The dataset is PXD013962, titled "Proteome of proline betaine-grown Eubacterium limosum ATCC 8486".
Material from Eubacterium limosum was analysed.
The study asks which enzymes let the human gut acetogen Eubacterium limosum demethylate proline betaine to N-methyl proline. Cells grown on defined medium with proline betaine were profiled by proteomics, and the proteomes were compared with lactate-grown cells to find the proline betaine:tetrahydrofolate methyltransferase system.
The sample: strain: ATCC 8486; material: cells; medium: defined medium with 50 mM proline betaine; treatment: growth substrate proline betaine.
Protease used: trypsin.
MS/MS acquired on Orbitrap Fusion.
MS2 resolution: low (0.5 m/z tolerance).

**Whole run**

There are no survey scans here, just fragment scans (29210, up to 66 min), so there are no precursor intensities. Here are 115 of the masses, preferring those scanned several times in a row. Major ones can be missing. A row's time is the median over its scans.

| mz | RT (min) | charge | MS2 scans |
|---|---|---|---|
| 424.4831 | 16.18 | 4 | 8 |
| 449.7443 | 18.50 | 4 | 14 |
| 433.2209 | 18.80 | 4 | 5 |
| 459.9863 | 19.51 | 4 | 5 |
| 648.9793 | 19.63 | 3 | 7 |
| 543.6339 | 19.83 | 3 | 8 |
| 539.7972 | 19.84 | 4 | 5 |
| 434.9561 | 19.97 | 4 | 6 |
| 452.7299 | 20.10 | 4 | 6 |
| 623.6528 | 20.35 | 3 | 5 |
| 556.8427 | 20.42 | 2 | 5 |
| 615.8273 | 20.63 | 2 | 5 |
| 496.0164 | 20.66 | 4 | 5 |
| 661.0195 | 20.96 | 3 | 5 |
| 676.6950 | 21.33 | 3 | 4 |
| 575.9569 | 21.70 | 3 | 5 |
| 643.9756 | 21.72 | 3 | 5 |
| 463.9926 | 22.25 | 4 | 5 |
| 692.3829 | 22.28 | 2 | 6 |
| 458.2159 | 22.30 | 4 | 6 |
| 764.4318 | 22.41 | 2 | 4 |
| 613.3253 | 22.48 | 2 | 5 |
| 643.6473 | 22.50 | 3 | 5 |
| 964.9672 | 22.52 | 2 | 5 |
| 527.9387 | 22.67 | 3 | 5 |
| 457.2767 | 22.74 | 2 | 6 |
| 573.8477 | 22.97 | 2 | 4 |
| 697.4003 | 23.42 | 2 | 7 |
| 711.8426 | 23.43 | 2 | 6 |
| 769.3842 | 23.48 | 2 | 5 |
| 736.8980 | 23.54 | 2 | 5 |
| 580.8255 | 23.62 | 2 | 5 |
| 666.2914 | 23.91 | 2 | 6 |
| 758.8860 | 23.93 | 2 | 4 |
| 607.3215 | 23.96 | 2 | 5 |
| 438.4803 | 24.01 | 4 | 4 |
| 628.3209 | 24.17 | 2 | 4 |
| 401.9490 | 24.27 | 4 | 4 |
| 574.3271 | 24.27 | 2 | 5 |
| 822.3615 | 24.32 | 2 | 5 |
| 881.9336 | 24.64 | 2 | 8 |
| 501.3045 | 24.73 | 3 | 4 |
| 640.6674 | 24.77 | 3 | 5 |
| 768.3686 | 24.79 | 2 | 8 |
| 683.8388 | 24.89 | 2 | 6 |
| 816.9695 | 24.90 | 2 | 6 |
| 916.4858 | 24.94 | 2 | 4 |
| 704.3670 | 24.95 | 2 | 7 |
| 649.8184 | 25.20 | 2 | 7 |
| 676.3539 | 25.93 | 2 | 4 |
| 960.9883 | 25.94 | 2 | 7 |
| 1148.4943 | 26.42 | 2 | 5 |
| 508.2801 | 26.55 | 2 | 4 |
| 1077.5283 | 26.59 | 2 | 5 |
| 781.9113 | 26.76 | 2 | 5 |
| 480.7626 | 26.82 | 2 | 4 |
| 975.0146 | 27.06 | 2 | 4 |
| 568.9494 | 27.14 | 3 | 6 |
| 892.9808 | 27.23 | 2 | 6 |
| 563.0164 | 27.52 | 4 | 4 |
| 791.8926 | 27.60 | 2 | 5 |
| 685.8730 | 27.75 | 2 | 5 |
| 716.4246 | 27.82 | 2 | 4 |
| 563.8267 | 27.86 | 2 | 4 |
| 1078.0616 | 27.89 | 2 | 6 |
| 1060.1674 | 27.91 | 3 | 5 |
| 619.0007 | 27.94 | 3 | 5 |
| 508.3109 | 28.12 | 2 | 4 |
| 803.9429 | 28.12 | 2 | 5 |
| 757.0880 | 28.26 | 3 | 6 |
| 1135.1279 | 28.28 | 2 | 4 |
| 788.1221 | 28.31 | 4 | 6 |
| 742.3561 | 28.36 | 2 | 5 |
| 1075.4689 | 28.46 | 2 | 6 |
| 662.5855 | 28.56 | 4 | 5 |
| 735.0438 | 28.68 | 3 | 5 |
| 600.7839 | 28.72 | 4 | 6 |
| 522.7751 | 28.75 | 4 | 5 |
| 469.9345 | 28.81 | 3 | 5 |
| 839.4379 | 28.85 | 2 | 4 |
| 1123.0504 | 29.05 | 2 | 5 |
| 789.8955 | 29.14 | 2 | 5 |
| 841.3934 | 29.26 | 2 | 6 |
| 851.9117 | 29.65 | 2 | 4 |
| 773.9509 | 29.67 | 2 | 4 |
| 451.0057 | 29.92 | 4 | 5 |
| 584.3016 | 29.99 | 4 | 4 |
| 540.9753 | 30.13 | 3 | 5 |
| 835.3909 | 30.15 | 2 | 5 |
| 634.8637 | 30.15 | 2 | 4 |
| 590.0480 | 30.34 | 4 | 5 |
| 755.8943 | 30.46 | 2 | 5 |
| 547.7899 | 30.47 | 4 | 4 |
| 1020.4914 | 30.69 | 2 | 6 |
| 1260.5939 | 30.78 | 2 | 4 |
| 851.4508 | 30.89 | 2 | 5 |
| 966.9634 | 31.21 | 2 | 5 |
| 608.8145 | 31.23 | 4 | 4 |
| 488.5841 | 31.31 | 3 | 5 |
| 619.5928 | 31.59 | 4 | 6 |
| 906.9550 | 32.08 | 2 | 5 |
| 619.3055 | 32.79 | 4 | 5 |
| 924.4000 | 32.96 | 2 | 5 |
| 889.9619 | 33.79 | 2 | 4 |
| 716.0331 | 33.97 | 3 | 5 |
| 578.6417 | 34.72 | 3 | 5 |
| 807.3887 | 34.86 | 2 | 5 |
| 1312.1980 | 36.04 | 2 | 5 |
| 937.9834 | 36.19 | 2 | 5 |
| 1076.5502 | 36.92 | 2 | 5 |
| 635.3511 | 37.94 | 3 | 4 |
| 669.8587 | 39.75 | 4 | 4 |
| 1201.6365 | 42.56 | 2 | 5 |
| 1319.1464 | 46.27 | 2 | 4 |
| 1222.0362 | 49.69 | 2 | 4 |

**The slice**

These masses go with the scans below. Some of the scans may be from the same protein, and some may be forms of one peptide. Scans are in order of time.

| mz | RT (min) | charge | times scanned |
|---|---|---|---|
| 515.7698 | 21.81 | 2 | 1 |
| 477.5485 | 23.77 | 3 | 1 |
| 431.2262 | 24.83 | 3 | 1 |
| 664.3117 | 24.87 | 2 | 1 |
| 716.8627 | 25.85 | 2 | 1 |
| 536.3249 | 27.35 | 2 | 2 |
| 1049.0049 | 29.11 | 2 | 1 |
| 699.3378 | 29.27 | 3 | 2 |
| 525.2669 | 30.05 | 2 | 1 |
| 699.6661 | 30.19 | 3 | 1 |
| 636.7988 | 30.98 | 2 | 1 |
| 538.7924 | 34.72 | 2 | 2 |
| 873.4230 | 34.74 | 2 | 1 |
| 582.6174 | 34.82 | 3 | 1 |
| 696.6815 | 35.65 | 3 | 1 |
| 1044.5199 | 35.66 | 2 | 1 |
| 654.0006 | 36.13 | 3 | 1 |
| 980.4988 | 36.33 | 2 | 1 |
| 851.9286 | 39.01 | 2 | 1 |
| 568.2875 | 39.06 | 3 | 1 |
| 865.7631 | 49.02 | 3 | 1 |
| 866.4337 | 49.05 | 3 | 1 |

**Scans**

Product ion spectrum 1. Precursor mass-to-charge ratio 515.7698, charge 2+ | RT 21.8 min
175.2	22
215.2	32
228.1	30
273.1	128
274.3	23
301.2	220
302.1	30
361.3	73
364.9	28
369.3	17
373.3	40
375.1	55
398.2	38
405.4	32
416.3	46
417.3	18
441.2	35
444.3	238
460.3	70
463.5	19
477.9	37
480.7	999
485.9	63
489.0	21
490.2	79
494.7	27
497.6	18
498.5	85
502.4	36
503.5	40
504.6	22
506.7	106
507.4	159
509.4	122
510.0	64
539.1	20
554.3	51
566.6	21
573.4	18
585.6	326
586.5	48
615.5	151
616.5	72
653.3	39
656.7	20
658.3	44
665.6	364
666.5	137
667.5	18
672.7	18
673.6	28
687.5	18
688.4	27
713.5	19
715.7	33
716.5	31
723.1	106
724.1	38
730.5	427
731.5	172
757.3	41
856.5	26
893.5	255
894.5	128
Peaks accounted for: y1 = 175.2, y3 = 373.3, y4 = 502.4, y5 = 615.5, y6 = 730.5, y7 = 893.5, b2 = 301.2, b3 = 416.3, b5 = 658.3, b6 = 757.3, b7 = 856.5, b3-H2O = 398.2, a2 = 273.1, precursor-H2O++ = 506.7, y5 M+1 = 616.5, y6 M+1 = 731.5, y7 M+1 = 894.5
Top candidate: HYDLEVVR [confident, 99%]

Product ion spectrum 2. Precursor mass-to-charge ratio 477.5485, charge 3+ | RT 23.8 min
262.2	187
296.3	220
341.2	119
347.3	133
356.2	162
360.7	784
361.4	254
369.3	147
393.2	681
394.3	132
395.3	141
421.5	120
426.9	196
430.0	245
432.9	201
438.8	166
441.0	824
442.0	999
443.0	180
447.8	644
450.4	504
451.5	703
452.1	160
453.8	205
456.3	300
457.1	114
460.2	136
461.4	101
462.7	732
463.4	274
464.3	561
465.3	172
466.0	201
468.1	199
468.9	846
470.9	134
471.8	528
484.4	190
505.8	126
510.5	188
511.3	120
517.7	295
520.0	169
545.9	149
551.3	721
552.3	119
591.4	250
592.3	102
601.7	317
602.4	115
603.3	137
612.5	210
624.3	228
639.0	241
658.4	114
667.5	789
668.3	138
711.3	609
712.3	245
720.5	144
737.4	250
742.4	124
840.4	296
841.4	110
Peaks accounted for: y2 = 262.2, y3 = 393.2, y4 = 464.3, y5 = 551.3, y6 = 711.3, y6++ = 356.2, y7 = 840.4, y9++ = 545.9, y10++ = 639.0, y11++ = 667.5, b3 = 341.2, b5 = 591.4, b5++ = 296.3, b6 = 720.5, b6++ = 360.7, b7++ = 441.0, b8++ = 484.4, b9++ = 520.0, b4-H2O = 460.2, precursor-H2O+++ = 471.8, y3 M+1 = 394.3, y4 M+1 = 465.3, y5 M+1 = 552.3, b5 M+1 = 592.3, y6 M+1 = 712.3, y7 M+1 = 841.4
Top candidate: PGWHIEC(+57.02)SAMSR [confident, 99%]

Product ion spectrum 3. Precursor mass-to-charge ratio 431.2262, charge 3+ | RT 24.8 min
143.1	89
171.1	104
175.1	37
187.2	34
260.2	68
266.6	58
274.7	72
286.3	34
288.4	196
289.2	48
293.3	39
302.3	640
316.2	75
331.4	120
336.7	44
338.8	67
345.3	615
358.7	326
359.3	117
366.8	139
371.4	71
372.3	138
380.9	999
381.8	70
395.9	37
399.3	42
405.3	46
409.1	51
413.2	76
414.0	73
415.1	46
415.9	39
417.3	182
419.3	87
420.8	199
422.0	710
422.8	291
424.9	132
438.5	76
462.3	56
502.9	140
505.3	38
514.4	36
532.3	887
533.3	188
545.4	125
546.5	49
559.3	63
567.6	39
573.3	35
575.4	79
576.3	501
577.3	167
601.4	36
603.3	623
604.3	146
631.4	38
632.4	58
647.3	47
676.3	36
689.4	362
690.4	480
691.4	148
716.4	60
Peaks accounted for: y1 = 175.1, y3 = 417.3, y4 = 532.3, y5 = 603.3, y5++ = 302.3, y6 = 716.4, y6++ = 358.7, b4 = 505.3, b5 = 576.3, b6 = 689.4, b6++ = 345.3, b7++ = 380.9, b9++ = 502.9, y4 M+1 = 533.3, b5 M+1 = 577.3, y5 M+1 = 604.3
Top candidate: NKDFALADEIR [confident, 99%]

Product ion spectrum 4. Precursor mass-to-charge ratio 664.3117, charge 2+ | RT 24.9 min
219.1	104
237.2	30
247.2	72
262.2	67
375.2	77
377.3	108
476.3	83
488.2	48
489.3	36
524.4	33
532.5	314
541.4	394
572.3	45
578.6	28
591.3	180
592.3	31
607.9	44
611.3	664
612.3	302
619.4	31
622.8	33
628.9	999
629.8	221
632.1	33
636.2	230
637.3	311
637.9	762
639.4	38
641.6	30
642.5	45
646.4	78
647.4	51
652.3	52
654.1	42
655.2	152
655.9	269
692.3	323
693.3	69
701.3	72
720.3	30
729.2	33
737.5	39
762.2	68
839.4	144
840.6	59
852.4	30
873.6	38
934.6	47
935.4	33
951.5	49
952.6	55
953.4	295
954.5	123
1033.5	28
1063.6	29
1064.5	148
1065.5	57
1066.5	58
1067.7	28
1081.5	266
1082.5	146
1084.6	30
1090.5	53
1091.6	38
Peaks accounted for: y2 = 262.2, y3 = 377.3, y4 = 476.3, y5 = 591.3, y6 = 692.3, y7 = 839.4, y8 = 953.4, y9 = 1081.5, y9++ = 541.4, b2 = 247.2, b3 = 375.2, b6 = 737.5, b7 = 852.4, b8 = 951.5, b9 = 1066.5, y9-H2O = 1063.6, y9-NH3 = 1064.5, b5-NH3 = 619.4, b6-NH3 = 720.3, b8-NH3 = 934.6, a2 = 219.1, precursor-H2O++ = 655.2, y5 M+1 = 592.3, y6 M+1 = 693.3, y7 M+1 = 840.6, y8 M+1 = 954.5, y9-NH3 M+1 = 1065.5, y9 M+1 = 1082.5
Top candidate: FVQNFTDVDDK [confident, 99%]

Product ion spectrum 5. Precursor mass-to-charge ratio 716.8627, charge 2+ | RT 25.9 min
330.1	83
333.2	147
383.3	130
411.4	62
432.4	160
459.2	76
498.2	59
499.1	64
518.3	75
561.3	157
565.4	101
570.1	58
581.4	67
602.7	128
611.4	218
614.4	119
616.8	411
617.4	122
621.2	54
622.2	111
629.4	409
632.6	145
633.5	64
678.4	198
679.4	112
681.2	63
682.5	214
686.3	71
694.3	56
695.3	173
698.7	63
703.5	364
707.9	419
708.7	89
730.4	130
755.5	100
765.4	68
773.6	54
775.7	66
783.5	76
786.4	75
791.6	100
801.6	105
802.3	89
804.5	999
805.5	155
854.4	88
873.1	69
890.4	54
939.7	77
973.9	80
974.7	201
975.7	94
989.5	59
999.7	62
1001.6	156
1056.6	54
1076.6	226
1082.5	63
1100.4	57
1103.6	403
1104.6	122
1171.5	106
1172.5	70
Peaks accounted for: y3 = 333.2, y4 = 432.4, y5 = 561.3, y6 = 632.6, y7 = 703.5, y8 = 804.5, y10 = 974.7, y11 = 1103.6, y12++ = 616.8, b3 = 330.1, b4 = 459.2, b6 = 629.4, b7 = 730.4, b8 = 801.6, b10 = 1001.6, b12 = 1171.5, y6-H2O = 614.4, y8-H2O = 786.4, b5-H2O = 498.2, b6-H2O = 611.4, b8-H2O = 783.5, b11-H2O = 1082.5, precursor-H2O++ = 707.9, y6 M+1 = 633.5, y8 M+1 = 805.5, y10 M+1 = 975.7, y11 M+1 = 1104.6, b12 M+1 = 1172.5
Top candidate: SIEEGITAAEVADK [confident, 99%]

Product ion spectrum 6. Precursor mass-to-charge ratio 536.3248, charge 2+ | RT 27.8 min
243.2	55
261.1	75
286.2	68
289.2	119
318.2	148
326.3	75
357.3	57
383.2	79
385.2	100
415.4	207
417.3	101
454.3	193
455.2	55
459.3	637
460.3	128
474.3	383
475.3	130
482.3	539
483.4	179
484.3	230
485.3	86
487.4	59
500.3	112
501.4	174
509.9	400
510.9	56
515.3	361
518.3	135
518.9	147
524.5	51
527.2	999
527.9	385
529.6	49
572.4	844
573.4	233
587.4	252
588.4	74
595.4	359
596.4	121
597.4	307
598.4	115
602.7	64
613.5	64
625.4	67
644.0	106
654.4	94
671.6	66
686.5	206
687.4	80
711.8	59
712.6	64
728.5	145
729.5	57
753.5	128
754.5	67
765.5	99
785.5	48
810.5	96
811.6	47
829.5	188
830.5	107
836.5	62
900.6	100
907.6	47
Peaks accounted for: y3 = 289.2, y5 = 459.3, y6 = 572.4, y7 = 671.6, y8 = 728.5, y9 = 829.5, y9++ = 415.4, b2 = 243.2, b5 = 500.3, b6 = 613.5, y4-NH3 = 385.2, y7-NH3 = 654.4, b3-H2O = 326.3, b4-H2O = 383.2, b5-H2O = 482.3, b6-H2O = 595.4, b8-H2O = 765.5, b9-H2O = 836.5, b10-H2O = 907.6, precursor-H2O++ = 527.2, y5 M+1 = 460.3, b5-H2O M+1 = 483.4, y6 M+1 = 573.4, b6-H2O M+1 = 596.4, y8 M+1 = 729.5, y9 M+1 = 830.5
Top candidate: ELTGVIGLAAK [confident, 99%]

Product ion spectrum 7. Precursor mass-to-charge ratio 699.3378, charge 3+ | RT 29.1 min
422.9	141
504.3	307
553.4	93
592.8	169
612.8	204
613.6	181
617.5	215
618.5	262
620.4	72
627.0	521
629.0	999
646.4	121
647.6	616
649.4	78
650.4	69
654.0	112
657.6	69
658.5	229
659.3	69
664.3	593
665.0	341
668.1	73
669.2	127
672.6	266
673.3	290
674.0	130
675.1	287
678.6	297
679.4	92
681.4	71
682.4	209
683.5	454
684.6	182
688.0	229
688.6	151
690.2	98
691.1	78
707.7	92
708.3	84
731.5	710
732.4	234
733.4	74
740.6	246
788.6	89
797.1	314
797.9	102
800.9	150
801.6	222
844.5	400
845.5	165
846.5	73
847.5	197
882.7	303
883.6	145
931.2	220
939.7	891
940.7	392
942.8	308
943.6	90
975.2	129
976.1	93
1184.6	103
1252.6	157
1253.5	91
Peaks accounted for: y4 = 504.3, y5 = 617.5, y6 = 731.5, y7 = 844.5, y7++ = 422.9, y11++ = 658.5, y12++ = 708.3, y13++ = 800.9, y14++ = 882.7, y15++ = 939.7, y16++ = 975.2, b5 = 682.4, b10 = 1252.6, b11++ = 683.5, b12++ = 740.6, b13++ = 797.1, y11-H2O++ = 649.4, b5-H2O = 664.3, b10++ or y15+++ = 627.0, y6 M+1 = 732.4, y7 M+1 = 845.5, b10 M+1 = 1253.5
Top candidate: FANYWVHNGYININNEK [confident, 99%]

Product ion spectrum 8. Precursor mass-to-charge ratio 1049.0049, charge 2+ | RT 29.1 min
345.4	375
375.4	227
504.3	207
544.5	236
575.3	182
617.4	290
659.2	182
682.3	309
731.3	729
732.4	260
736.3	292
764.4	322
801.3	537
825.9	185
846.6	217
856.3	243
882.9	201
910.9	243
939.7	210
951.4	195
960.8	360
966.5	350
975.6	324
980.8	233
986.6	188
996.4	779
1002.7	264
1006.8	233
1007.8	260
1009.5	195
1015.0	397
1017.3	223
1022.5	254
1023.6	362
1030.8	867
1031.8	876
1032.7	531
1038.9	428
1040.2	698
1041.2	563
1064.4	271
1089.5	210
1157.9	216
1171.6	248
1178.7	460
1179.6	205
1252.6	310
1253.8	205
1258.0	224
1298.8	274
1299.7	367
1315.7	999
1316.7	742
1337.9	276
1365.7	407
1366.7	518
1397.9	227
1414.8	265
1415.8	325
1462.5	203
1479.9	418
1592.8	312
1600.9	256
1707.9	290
Peaks accounted for: y4 = 504.3, y5 = 617.4, y6 = 731.3, y9 = 1064.4, y10 = 1178.7, y11 = 1315.7, y12 = 1414.8, y13 = 1600.9, y13++ = 801.3, y15++ = 939.7, b5 = 682.3, b9 = 1089.5, b10 = 1252.6, b11 = 1365.7, b12 = 1479.9, b13 = 1592.8, b6-NH3 = 764.4, y6 M+1 = 732.4, y10 M+1 = 1179.6, b10 M+1 = 1253.8, y11 M+1 = 1316.7
Top candidate: FANYWVHNGYININNEK selected as M+1 [confident, 99%]

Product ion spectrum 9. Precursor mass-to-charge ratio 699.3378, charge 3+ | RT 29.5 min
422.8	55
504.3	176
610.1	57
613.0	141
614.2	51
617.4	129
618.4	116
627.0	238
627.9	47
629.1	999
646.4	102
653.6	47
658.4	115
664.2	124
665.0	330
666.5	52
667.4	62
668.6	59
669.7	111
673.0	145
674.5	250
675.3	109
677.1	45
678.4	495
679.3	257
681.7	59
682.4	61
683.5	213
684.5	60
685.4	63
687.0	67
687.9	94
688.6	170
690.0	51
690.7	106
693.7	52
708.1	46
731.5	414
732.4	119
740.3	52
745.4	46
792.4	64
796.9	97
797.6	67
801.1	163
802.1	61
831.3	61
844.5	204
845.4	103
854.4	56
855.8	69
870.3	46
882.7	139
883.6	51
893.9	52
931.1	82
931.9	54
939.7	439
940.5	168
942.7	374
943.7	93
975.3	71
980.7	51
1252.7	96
The same precursor as scan 7 and at about the same time. The peaks in common include that scan's y6, y7, y7++, y11++, y12++, y13++, y14++ and y15++.
Peaks accounted for: y4 = 504.3, y5 = 617.4, y6 = 731.5, y7 = 844.5, y7++ = 422.8, y11++ = 658.4, y12++ = 708.1, y13++ = 801.1, y14++ = 882.7, y15++ = 939.7, b5 = 682.4, b10 = 1252.7, b11++ = 683.5, b12++ = 740.3, b13++ = 796.9, b5-H2O = 664.2, b11-H2O++ = 674.5, b10++ or y15+++ = 627.0, y6 M+1 = 732.4, y7 M+1 = 845.4
Top candidate: FANYWVHNGYININNEK [confident, 99%]

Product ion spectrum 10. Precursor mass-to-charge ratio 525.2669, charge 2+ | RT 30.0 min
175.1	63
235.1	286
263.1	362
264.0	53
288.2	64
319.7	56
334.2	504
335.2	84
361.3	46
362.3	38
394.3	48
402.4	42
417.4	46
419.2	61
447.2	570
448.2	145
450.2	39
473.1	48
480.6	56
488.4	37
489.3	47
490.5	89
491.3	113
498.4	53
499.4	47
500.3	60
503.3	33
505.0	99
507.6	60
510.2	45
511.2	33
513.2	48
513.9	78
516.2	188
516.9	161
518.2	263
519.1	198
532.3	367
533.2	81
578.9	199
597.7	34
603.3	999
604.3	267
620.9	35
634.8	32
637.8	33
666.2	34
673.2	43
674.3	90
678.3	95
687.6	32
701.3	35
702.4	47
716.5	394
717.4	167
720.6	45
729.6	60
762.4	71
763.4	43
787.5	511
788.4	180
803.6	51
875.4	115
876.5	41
Compared with scan 3, the neutral mass is about 242.14 Da lighter. The peaks in common include that scan's y1, y3, y4, y5 and y6. Shifted by that mass: that scan's b4 to 263.1 (b2 here), b5 to 334.2 (b3 here), b6 to 447.2 (b4 here).
Peaks accounted for: y1 = 175.1, y2 = 288.2, y3 = 417.4, y4 = 532.3, y5 = 603.3, y6 = 716.5, y7 = 787.5, y7++ = 394.3, b2 = 263.1, b3 = 334.2, b4 = 447.2, b5 = 518.2, b7 = 762.4, b8 = 875.4, b5-H2O = 500.3, a2 = 235.1, a4 = 419.2, precursor-H2O++ = 516.2, b4 M+1 = 448.2, y4 M+1 = 533.2, y5 M+1 = 604.3, y6 M+1 = 717.4, b7 M+1 = 763.4, y7 M+1 = 788.4, b8 M+1 = 876.5
Top candidate: DFALADEIR [confident, 99%]

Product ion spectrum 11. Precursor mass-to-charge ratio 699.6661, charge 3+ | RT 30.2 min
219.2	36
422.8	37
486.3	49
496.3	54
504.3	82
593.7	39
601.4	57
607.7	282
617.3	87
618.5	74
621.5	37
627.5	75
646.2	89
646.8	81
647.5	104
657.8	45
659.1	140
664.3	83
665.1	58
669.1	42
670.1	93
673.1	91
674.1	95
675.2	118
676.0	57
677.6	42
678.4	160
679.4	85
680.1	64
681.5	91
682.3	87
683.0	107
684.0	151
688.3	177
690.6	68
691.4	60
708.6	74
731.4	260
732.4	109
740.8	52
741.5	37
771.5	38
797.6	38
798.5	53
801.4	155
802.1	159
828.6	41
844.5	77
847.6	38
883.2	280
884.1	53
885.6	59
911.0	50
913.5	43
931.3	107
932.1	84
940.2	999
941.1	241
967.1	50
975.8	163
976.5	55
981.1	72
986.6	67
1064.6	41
Against scan 7, this peptide measures about 0.98 Da heavier. The peaks in common include scan 7's b11++, b12++, y5, y6, y7, y7++ and y12++.
Peaks accounted for: y5 = 617.3, y6 = 731.4, y7 = 844.5, y7++ = 422.8, y9 = 1064.6, y11++ = 659.1, y12++ = 708.6, y13++ = 801.4, y14++ = 883.2, y15++ = 940.2, b2 = 219.2, b4 = 496.3, b10++ = 627.5, b11++ = 684.0, b12++ = 740.8, b13++ = 797.6, y4-H2O = 486.3, b5-H2O = 664.3, y4 or y8++ = 504.3, y16++ or b16++ = 975.8, y6 M+1 = 732.4
Top candidate: FANYWVHN(+0.98)GYININNEK [fairly confident, 95%]

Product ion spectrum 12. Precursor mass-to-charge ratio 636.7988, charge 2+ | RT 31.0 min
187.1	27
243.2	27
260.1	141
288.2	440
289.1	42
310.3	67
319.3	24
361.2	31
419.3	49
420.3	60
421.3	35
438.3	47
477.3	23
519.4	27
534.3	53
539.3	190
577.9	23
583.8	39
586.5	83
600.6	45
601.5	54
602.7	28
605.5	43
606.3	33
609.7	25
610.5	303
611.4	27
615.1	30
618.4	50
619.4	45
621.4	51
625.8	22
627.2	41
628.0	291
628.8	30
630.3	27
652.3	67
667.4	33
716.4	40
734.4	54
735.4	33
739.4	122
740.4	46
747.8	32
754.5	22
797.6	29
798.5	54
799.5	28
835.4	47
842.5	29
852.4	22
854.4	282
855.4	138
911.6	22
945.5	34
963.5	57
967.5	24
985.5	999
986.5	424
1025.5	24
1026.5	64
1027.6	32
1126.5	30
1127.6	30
Peaks accounted for: y2 = 310.3, y3 = 438.3, y4 = 539.3, y5 = 652.3, y6 = 739.4, y7 = 854.4, y8 = 985.5, y9++ = 586.5, b2 = 288.2, b3 = 419.3, b4 = 534.3, b5 = 621.4, b6 = 734.4, b7 = 835.4, b8 = 963.5, b9 = 1126.5, y3-H2O = 420.3, y8-H2O = 967.5, b6-H2O = 716.4, b8-H2O = 945.5, a2 = 260.1, precursor-H2O++ = 628.0, b6 M+1 = 735.4, y6 M+1 = 740.4, y7 M+1 = 855.4, y8 M+1 = 986.5
Top candidate: TWMDSLTQYK [confident, 99%]

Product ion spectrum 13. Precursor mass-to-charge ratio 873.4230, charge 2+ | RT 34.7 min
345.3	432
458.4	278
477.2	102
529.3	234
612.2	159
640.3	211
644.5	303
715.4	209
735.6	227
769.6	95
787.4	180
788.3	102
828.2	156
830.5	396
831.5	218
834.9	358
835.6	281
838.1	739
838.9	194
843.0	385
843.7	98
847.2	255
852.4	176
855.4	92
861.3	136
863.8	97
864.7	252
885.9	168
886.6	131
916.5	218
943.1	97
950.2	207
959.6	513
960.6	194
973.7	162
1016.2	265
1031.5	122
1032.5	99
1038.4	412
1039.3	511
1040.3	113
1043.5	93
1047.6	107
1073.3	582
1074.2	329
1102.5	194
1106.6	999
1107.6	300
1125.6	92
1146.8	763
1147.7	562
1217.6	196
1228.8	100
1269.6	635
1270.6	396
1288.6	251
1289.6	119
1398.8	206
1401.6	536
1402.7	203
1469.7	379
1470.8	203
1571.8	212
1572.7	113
Peaks accounted for: y3 = 345.3, y4 = 458.4, y5 = 529.3, y6 = 644.5, y7 = 715.4, y8 = 830.5, y9 = 959.6, y10 = 1106.6, y11 = 1269.6, y12 = 1398.8, y13 = 1469.7, y13++ = 735.6, b4 = 477.2, b5 = 640.3, b6 = 787.4, b7 = 916.5, b8 = 1031.5, b9 = 1102.5, b10 = 1217.6, b11 = 1288.6, b12 = 1401.6, b14 = 1571.8, precursor-H2O++ = 864.7, b6 M+1 = 788.3, y8 M+1 = 831.5, y9 M+1 = 960.6, b8 M+1 = 1032.5, y10 M+1 = 1107.6, y11 M+1 = 1270.6, b11 M+1 = 1289.6, b12 M+1 = 1402.7, y13 M+1 = 1470.8, b14 M+1 = 1572.7
Top candidate: YIAEYFEDADALGIR [confident, 99%]

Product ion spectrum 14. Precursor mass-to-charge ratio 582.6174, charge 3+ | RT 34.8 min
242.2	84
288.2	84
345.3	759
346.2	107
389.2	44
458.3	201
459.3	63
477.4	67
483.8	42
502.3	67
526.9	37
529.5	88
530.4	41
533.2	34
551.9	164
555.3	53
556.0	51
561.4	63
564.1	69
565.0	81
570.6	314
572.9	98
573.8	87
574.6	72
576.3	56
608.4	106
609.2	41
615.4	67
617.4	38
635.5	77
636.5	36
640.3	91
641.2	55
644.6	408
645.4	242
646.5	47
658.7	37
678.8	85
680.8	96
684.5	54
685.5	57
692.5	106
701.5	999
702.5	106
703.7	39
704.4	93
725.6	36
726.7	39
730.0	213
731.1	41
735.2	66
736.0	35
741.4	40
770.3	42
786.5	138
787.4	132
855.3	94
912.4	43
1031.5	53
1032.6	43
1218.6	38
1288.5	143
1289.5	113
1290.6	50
Same neutral mass as scan 13, at another charge and at about the same time. Recurring here: scan 13's b5, b8, b11, y3, y4 and y5.
Peaks accounted for: y2 = 288.2, y3 = 345.3, y4 = 458.3, y5 = 529.5, b5 = 640.3, b8 = 1031.5, b9++ = 551.9, b11 = 1288.5, b11++ = 644.6, b12++ = 701.5, b13++ = 730.0, b14++ = 786.5, b12-H2O++ = 692.5, y5 M+1 = 530.4, b8 M+1 = 1032.6, b11 M+1 = 1289.5
Top candidate: YIAEYFEDADALGIR [confident, 99%]

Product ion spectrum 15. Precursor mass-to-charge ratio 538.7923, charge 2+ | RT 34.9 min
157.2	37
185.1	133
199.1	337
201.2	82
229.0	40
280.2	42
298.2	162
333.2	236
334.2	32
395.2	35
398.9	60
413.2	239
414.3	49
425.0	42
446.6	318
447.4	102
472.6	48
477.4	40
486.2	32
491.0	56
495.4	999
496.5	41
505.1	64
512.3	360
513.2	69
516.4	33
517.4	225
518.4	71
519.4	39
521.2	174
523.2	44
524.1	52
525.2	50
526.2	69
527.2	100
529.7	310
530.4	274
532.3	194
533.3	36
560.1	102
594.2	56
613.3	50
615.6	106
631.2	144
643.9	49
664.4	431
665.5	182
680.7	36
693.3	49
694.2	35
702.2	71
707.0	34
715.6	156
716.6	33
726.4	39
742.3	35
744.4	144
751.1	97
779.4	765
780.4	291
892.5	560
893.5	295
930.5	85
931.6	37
Peaks accounted for: y2 = 333.2, y4 = 517.4, y5 = 664.4, y6 = 779.4, y7 = 892.5, y7++ = 446.6, y8++ = 495.4, b2 = 185.1, b3 = 298.2, b4 = 413.2, b7 = 744.4, b8 = 930.5, b3-H2O = 280.2, b4-H2O = 395.2, b6-H2O = 613.3, b7-H2O = 726.4, a2 = 157.2, a5 = 532.3, precursor-H2O++ = 529.7, b4 M+1 = 414.3, y4 M+1 = 518.4, y5 M+1 = 665.5, y6 M+1 = 780.4, y7 M+1 = 893.5, b8 M+1 = 931.6
Top candidate: SPLDFALWK [confident, 99%]

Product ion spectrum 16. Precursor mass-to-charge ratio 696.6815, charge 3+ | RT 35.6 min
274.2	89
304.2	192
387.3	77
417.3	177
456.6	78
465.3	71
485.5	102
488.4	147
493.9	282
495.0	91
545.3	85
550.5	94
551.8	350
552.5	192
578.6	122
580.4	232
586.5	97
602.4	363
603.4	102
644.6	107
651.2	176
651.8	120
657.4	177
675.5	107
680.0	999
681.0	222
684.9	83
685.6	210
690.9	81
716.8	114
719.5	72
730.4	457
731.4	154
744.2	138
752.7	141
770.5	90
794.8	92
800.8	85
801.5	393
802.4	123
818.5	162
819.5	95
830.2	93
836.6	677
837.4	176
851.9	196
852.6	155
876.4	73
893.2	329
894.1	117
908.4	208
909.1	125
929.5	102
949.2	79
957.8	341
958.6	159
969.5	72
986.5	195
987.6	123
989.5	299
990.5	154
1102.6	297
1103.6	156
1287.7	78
Peaks accounted for: y2 = 304.2, y3 = 417.3, y4 = 488.4, y5 = 602.4, y6 = 730.4, y7 = 801.5, y8 = 929.5, y8++ = 465.3, y9 = 986.5, y9++ = 493.9, y10++ = 550.5, b5 = 545.3, b8 = 876.4, b9 = 989.5, b10 = 1102.6, b10++ = 551.8, b11++ = 580.4, b12 = 1287.7, b12++ = 644.6, b13++ = 680.0, b14++ = 744.2, b16++ = 836.6, b17++ = 893.2, b18++ = 957.8, y9-NH3 = 969.5, a7 = 719.5, precursor-H2O+++ = 690.9, y5 M+1 = 603.4, y6 M+1 = 731.4, y7 M+1 = 802.4, y9 M+1 = 987.6, b9 M+1 = 990.5, b10 M+1 = 1103.6
Top candidate: SPVNFSDELLGQAQNALER [confident, 99%]

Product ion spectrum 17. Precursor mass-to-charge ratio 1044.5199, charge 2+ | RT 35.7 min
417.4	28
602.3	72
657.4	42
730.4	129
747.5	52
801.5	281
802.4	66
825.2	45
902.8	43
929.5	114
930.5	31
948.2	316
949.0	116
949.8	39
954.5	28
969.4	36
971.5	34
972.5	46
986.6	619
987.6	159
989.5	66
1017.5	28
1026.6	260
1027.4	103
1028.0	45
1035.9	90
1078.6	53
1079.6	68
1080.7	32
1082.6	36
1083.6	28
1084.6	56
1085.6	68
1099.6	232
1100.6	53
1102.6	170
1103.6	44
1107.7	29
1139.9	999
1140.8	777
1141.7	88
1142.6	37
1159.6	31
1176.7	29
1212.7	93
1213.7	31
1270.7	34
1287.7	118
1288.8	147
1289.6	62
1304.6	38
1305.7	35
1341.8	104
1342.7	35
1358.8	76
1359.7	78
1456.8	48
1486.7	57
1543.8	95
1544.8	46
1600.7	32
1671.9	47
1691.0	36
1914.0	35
Same neutral mass as scan 16, at another charge and at about the same time. The peaks in common include that scan's b10, b12, y3, y5, y6, y7, y8 and y9.
Peaks accounted for: y3 = 417.4, y5 = 602.3, y6 = 730.4, y7 = 801.5, y8 = 929.5, y9 = 986.6, y10 = 1099.6, y11 = 1212.7, y12 = 1341.8, y13 = 1456.8, y14 = 1543.8, y15 = 1691.0, b7 = 747.5, b9 = 989.5, b10 = 1102.6, b11 = 1159.6, b12 = 1287.7, b13 = 1358.8, b14 = 1486.7, b15 = 1600.7, b16 = 1671.9, b18 = 1914.0, y9-NH3 = 969.4, y10-NH3 = 1082.6, b9-H2O = 971.5, b9-NH3 = 972.5, b10-H2O = 1084.6, b10-NH3 = 1085.6, b12-NH3 = 1270.7, precursor-H2O++ = 1035.9, y7 M+1 = 802.4, y8 M+1 = 930.5, y9 M+1 = 987.6, y10-NH3 M+1 = 1083.6, y10 M+1 = 1100.6, b10 M+1 = 1103.6, y11 M+1 = 1213.7, y12 M+1 = 1342.7, b13 M+1 = 1359.7, y14 M+1 = 1544.8
Top candidate: SPVNFSDELLGQAQNALER [confident, 99%]

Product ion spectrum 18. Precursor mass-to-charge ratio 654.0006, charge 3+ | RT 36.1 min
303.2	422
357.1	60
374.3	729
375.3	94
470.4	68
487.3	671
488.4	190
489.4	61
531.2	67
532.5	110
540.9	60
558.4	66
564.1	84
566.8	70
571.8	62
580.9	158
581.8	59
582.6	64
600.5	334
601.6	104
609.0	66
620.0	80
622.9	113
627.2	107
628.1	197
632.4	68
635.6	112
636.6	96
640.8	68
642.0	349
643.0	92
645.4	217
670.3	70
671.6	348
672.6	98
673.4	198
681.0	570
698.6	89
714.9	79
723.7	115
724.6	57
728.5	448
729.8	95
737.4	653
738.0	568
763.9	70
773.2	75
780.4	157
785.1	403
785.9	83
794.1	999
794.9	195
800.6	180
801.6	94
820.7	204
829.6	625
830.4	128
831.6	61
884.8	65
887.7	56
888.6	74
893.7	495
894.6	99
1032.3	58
Peaks accounted for: y2 = 303.2, y3 = 374.3, y4 = 487.3, y5 = 600.5, y6 = 671.6, y7 = 800.6, y10++ = 558.4, y11++ = 622.9, b9++ = 531.2, b10++ = 580.9, b11++ = 645.4, b12++ = 681.0, b14++ = 794.1, b15++ = 829.6, b16++ = 893.7, b14-H2O++ = 785.1, b15-H2O++ = 820.7, b13++ or y13++ = 737.4, y3 M+1 = 375.3, y5 M+1 = 601.6, y6 M+1 = 672.6, y7 M+1 = 801.6
Top candidate: EKETDLESEVEALIAQR [confident, 98%]

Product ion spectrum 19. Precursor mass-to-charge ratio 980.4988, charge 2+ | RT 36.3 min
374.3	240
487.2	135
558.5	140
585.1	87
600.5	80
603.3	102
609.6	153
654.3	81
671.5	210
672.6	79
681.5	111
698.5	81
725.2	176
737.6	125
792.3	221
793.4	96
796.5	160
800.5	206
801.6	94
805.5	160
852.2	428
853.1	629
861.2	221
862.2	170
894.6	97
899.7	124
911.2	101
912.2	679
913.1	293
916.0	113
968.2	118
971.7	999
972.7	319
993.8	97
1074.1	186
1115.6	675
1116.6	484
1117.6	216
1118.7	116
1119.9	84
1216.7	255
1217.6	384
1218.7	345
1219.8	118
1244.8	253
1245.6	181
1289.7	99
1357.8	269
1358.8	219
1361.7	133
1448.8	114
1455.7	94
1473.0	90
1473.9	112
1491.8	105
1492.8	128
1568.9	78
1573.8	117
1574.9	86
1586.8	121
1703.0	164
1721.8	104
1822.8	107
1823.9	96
The same neutral mass as scan 18, in a different charge state and at about the same time. Shared peaks include that scan's y3, y4, y5, y6, y7 and y10++.
Peaks accounted for: y3 = 374.3, y4 = 487.2, y5 = 600.5, y6 = 671.5, y7 = 800.5, y8 = 899.7, y10 = 1115.6, y10++ = 558.5, y11 = 1244.8, y12 = 1357.8, y14 = 1573.8, y15 = 1703.0, y15++ = 852.2, y16++ = 916.0, b5 = 603.3, b11 = 1289.7, b13 = 1473.9, b14 = 1586.8, b6-H2O = 698.5, b14-H2O = 1568.9, b13-H2O or y13-NH3 = 1455.7, precursor-H2O++ = 971.7, y6 M+1 = 672.6, y7 M+1 = 801.6, y10 M+1 = 1116.6, y11 M+1 = 1245.6, y12 M+1 = 1358.8, y14 M+1 = 1574.9
Top candidate: EKETDLESEVEALIAQR [confident, 99%]

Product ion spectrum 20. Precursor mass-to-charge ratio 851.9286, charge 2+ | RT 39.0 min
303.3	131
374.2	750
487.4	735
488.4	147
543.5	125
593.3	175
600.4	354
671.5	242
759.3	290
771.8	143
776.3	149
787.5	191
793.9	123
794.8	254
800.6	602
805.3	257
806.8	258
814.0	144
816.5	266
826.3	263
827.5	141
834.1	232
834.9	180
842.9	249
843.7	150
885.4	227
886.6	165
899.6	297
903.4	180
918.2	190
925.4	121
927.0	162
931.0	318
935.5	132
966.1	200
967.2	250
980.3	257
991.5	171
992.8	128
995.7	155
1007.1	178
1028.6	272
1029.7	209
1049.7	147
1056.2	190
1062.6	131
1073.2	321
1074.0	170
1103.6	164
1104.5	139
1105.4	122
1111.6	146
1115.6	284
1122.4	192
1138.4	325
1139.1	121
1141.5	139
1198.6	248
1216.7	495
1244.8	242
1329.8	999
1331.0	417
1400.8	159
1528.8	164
Compared with scan 18, this peptide measures about 257.14 Da lighter. Recurring here: scan 18's y2, y3, y4, y5, y6 and y7.
Peaks accounted for: y2 = 303.3, y3 = 374.2, y4 = 487.4, y5 = 600.4, y6 = 671.5, y7 = 800.6, y8 = 899.6, y9 = 1028.6, y10 = 1115.6, y11 = 1244.8, y14++ = 787.5, b8 = 903.4, b10 = 1103.6, b11 = 1216.7, b12 = 1329.8, b13 = 1400.8, b14 = 1528.8, b8-H2O = 885.4, b11-H2O = 1198.6, a7 = 776.3, precursor-H2O++ = 842.9, y4 M+1 = 488.4, b8-H2O M+1 = 886.6, y9 M+1 = 1029.7, b10 M+1 = 1104.5, b12 M+1 = 1331.0
Top candidate: ETDLESEVEALIAQR [confident, 99%]

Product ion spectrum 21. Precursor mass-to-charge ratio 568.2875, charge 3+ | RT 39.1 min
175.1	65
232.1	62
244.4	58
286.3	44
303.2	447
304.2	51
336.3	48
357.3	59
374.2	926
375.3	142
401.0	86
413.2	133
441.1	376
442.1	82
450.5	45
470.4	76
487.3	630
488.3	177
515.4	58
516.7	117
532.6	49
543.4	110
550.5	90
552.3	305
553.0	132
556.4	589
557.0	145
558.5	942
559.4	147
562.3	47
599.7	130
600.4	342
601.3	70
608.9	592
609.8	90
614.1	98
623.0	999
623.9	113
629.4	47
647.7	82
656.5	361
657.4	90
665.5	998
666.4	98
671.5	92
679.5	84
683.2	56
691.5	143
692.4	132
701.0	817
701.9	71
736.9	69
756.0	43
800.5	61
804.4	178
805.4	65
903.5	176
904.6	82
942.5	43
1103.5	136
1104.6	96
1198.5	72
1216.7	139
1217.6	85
The same neutral mass as scan 20, at another charge and at about the same time. Recurring here: that scan's b10, b11, y2, y3, y4, y5, y6 and y7.
Peaks accounted for: y1 = 175.1, y2 = 303.2, y3 = 374.2, y4 = 487.3, y5 = 600.4, y6 = 671.5, y6++ = 336.3, y7 = 800.5, y7++ = 401.0, y8++ = 450.5, y10++ = 558.5, y11++ = 623.0, y12++ = 679.5, y13++ = 736.9, b7 = 804.4, b8 = 903.5, b9++ = 516.7, b10 = 1103.5, b10++ = 552.3, b11 = 1216.7, b11++ = 608.9, b12++ = 665.5, b13++ = 701.0, y3-NH3 = 357.3, y4-NH3 = 470.4, b10-H2O++ = 543.4, b11-H2O = 1198.5, b11-H2O++ = 599.7, b12-H2O++ = 656.5, b14-H2O++ = 756.0, y3 M+1 = 375.3, y4 M+1 = 488.3, y5 M+1 = 601.3, b7 M+1 = 805.4, b8 M+1 = 904.6, b10 M+1 = 1104.6, b11 M+1 = 1217.6
Top candidate: ETDLESEVEALIAQR [confident, 99%]

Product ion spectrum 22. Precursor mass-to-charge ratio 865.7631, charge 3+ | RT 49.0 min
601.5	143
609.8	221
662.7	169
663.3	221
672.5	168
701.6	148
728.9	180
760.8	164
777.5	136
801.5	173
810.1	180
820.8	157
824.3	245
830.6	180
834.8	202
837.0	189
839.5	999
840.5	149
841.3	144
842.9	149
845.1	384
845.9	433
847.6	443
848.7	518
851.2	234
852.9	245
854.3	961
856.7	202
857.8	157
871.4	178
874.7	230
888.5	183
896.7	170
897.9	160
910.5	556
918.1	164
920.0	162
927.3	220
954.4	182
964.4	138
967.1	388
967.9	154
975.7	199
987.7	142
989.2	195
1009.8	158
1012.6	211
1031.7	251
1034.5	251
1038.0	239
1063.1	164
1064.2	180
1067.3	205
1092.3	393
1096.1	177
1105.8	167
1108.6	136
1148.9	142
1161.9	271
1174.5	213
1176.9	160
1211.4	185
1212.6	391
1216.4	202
Peaks accounted for: y5 = 663.3, y7 = 847.6, y9 = 1031.7, b10 = 1092.3, b16++ = 839.5, b18++ = 910.5, b19++ = 967.1, b23++ = 1211.4
Top candidate: GFIDAMNDDLNTADAIAAIFELVR [fairly confident, 90%]

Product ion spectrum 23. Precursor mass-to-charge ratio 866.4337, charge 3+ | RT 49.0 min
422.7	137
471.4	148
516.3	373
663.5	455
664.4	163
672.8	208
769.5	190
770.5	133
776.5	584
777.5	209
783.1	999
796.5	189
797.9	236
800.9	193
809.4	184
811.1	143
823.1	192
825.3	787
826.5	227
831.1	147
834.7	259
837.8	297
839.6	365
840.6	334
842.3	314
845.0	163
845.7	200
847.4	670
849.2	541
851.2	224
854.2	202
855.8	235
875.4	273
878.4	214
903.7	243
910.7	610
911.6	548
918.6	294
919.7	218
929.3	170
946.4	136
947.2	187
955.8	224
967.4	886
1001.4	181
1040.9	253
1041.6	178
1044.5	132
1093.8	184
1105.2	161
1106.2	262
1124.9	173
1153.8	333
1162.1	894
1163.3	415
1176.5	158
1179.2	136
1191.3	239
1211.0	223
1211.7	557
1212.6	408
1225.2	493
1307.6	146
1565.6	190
Peaks accounted for: y4 = 516.3, y5 = 663.5, y6 = 776.5, y7 = 847.4, y8 = 918.6, y15++ = 809.4, b15 = 1565.6, b15++ = 783.1, b17++ = 875.4, b18++ = 910.7, b19++ = 967.4, b20++ = 1040.9, b22++ = 1162.1, b23++ = 1211.7, b16-H2O++ = 831.1, y5 M+1 = 664.4, y6 M+1 = 777.5, y8 M+1 = 919.7
Top candidate: GFIDAMNDDLN(+0.98)TADAIAAIFELVR selected as M+1 [tentative, 55%] or GFIDAMN(+0.98)DDLNTADAIAAIFELVR selected as M+1 [doubtful, 25%] or GFIDAMNDDLNTADAIAAIFELVR selected as M+2 [doubtful, 15%]
Deamidation and a 13C precursor both add about 1 Da.

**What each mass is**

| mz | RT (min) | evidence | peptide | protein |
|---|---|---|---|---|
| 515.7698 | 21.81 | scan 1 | HYDLEVVR | cysS |
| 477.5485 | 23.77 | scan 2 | PGWHIEC(+57.02)SAMSR | cysS |
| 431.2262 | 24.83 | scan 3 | NKDFALADEIR | cysS |
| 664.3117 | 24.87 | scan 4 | FVQNFTDVDDK | cysS |
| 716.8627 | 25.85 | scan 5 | SIEEGITAAEVADK | cysS |
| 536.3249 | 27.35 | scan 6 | ELTGVIGLAAK | cysS |
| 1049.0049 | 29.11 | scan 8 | FANYWVHNGYININNEK selected as M+1 | cysS |
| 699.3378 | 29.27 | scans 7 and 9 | FANYWVHNGYININNEK | cysS |
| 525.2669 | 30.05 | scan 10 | DFALADEIR | cysS |
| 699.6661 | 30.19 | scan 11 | FANYWVHN(+0.98)GYININNEK | cysS |
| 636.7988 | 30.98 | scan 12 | TWMDSLTQYK | cysS |
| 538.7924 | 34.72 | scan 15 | SPLDFALWK | cysS |
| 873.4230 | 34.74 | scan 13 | YIAEYFEDADALGIR | cysS |
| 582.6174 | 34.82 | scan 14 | YIAEYFEDADALGIR | cysS |
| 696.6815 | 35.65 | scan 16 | SPVNFSDELLGQAQNALER | cysS |
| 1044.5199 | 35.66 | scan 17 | SPVNFSDELLGQAQNALER | cysS |
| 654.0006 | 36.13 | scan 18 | EKETDLESEVEALIAQR | cysS |
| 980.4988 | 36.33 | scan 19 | EKETDLESEVEALIAQR | cysS |
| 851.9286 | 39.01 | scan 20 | ETDLESEVEALIAQR | cysS |
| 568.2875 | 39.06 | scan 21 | ETDLESEVEALIAQR | cysS |
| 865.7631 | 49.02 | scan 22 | GFIDAMNDDLNTADAIAAIFELVR | cysS |
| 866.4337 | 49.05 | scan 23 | GFIDAMNDDLN(+0.98)TADAIAAIFELVR selected as M+1 (uncertain) | cysS |

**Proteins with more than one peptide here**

- Scans 1, 2, 3, 4, 5, 6, 7, 8, 9, 10, 11, 12, 13, 14, 15, 16, 17, 18, 19, 20, 21, 22 and 23: 15 peptides of Cysteine--tRNA ligase (cysS, A0AAC9QVI0). These scans cover residues 62-72, 77-105, 175-183, 201-212, 248-264, 281-288, 298-316, 342-351, 353-376, 400-427 and 433-443 of its 465 residues.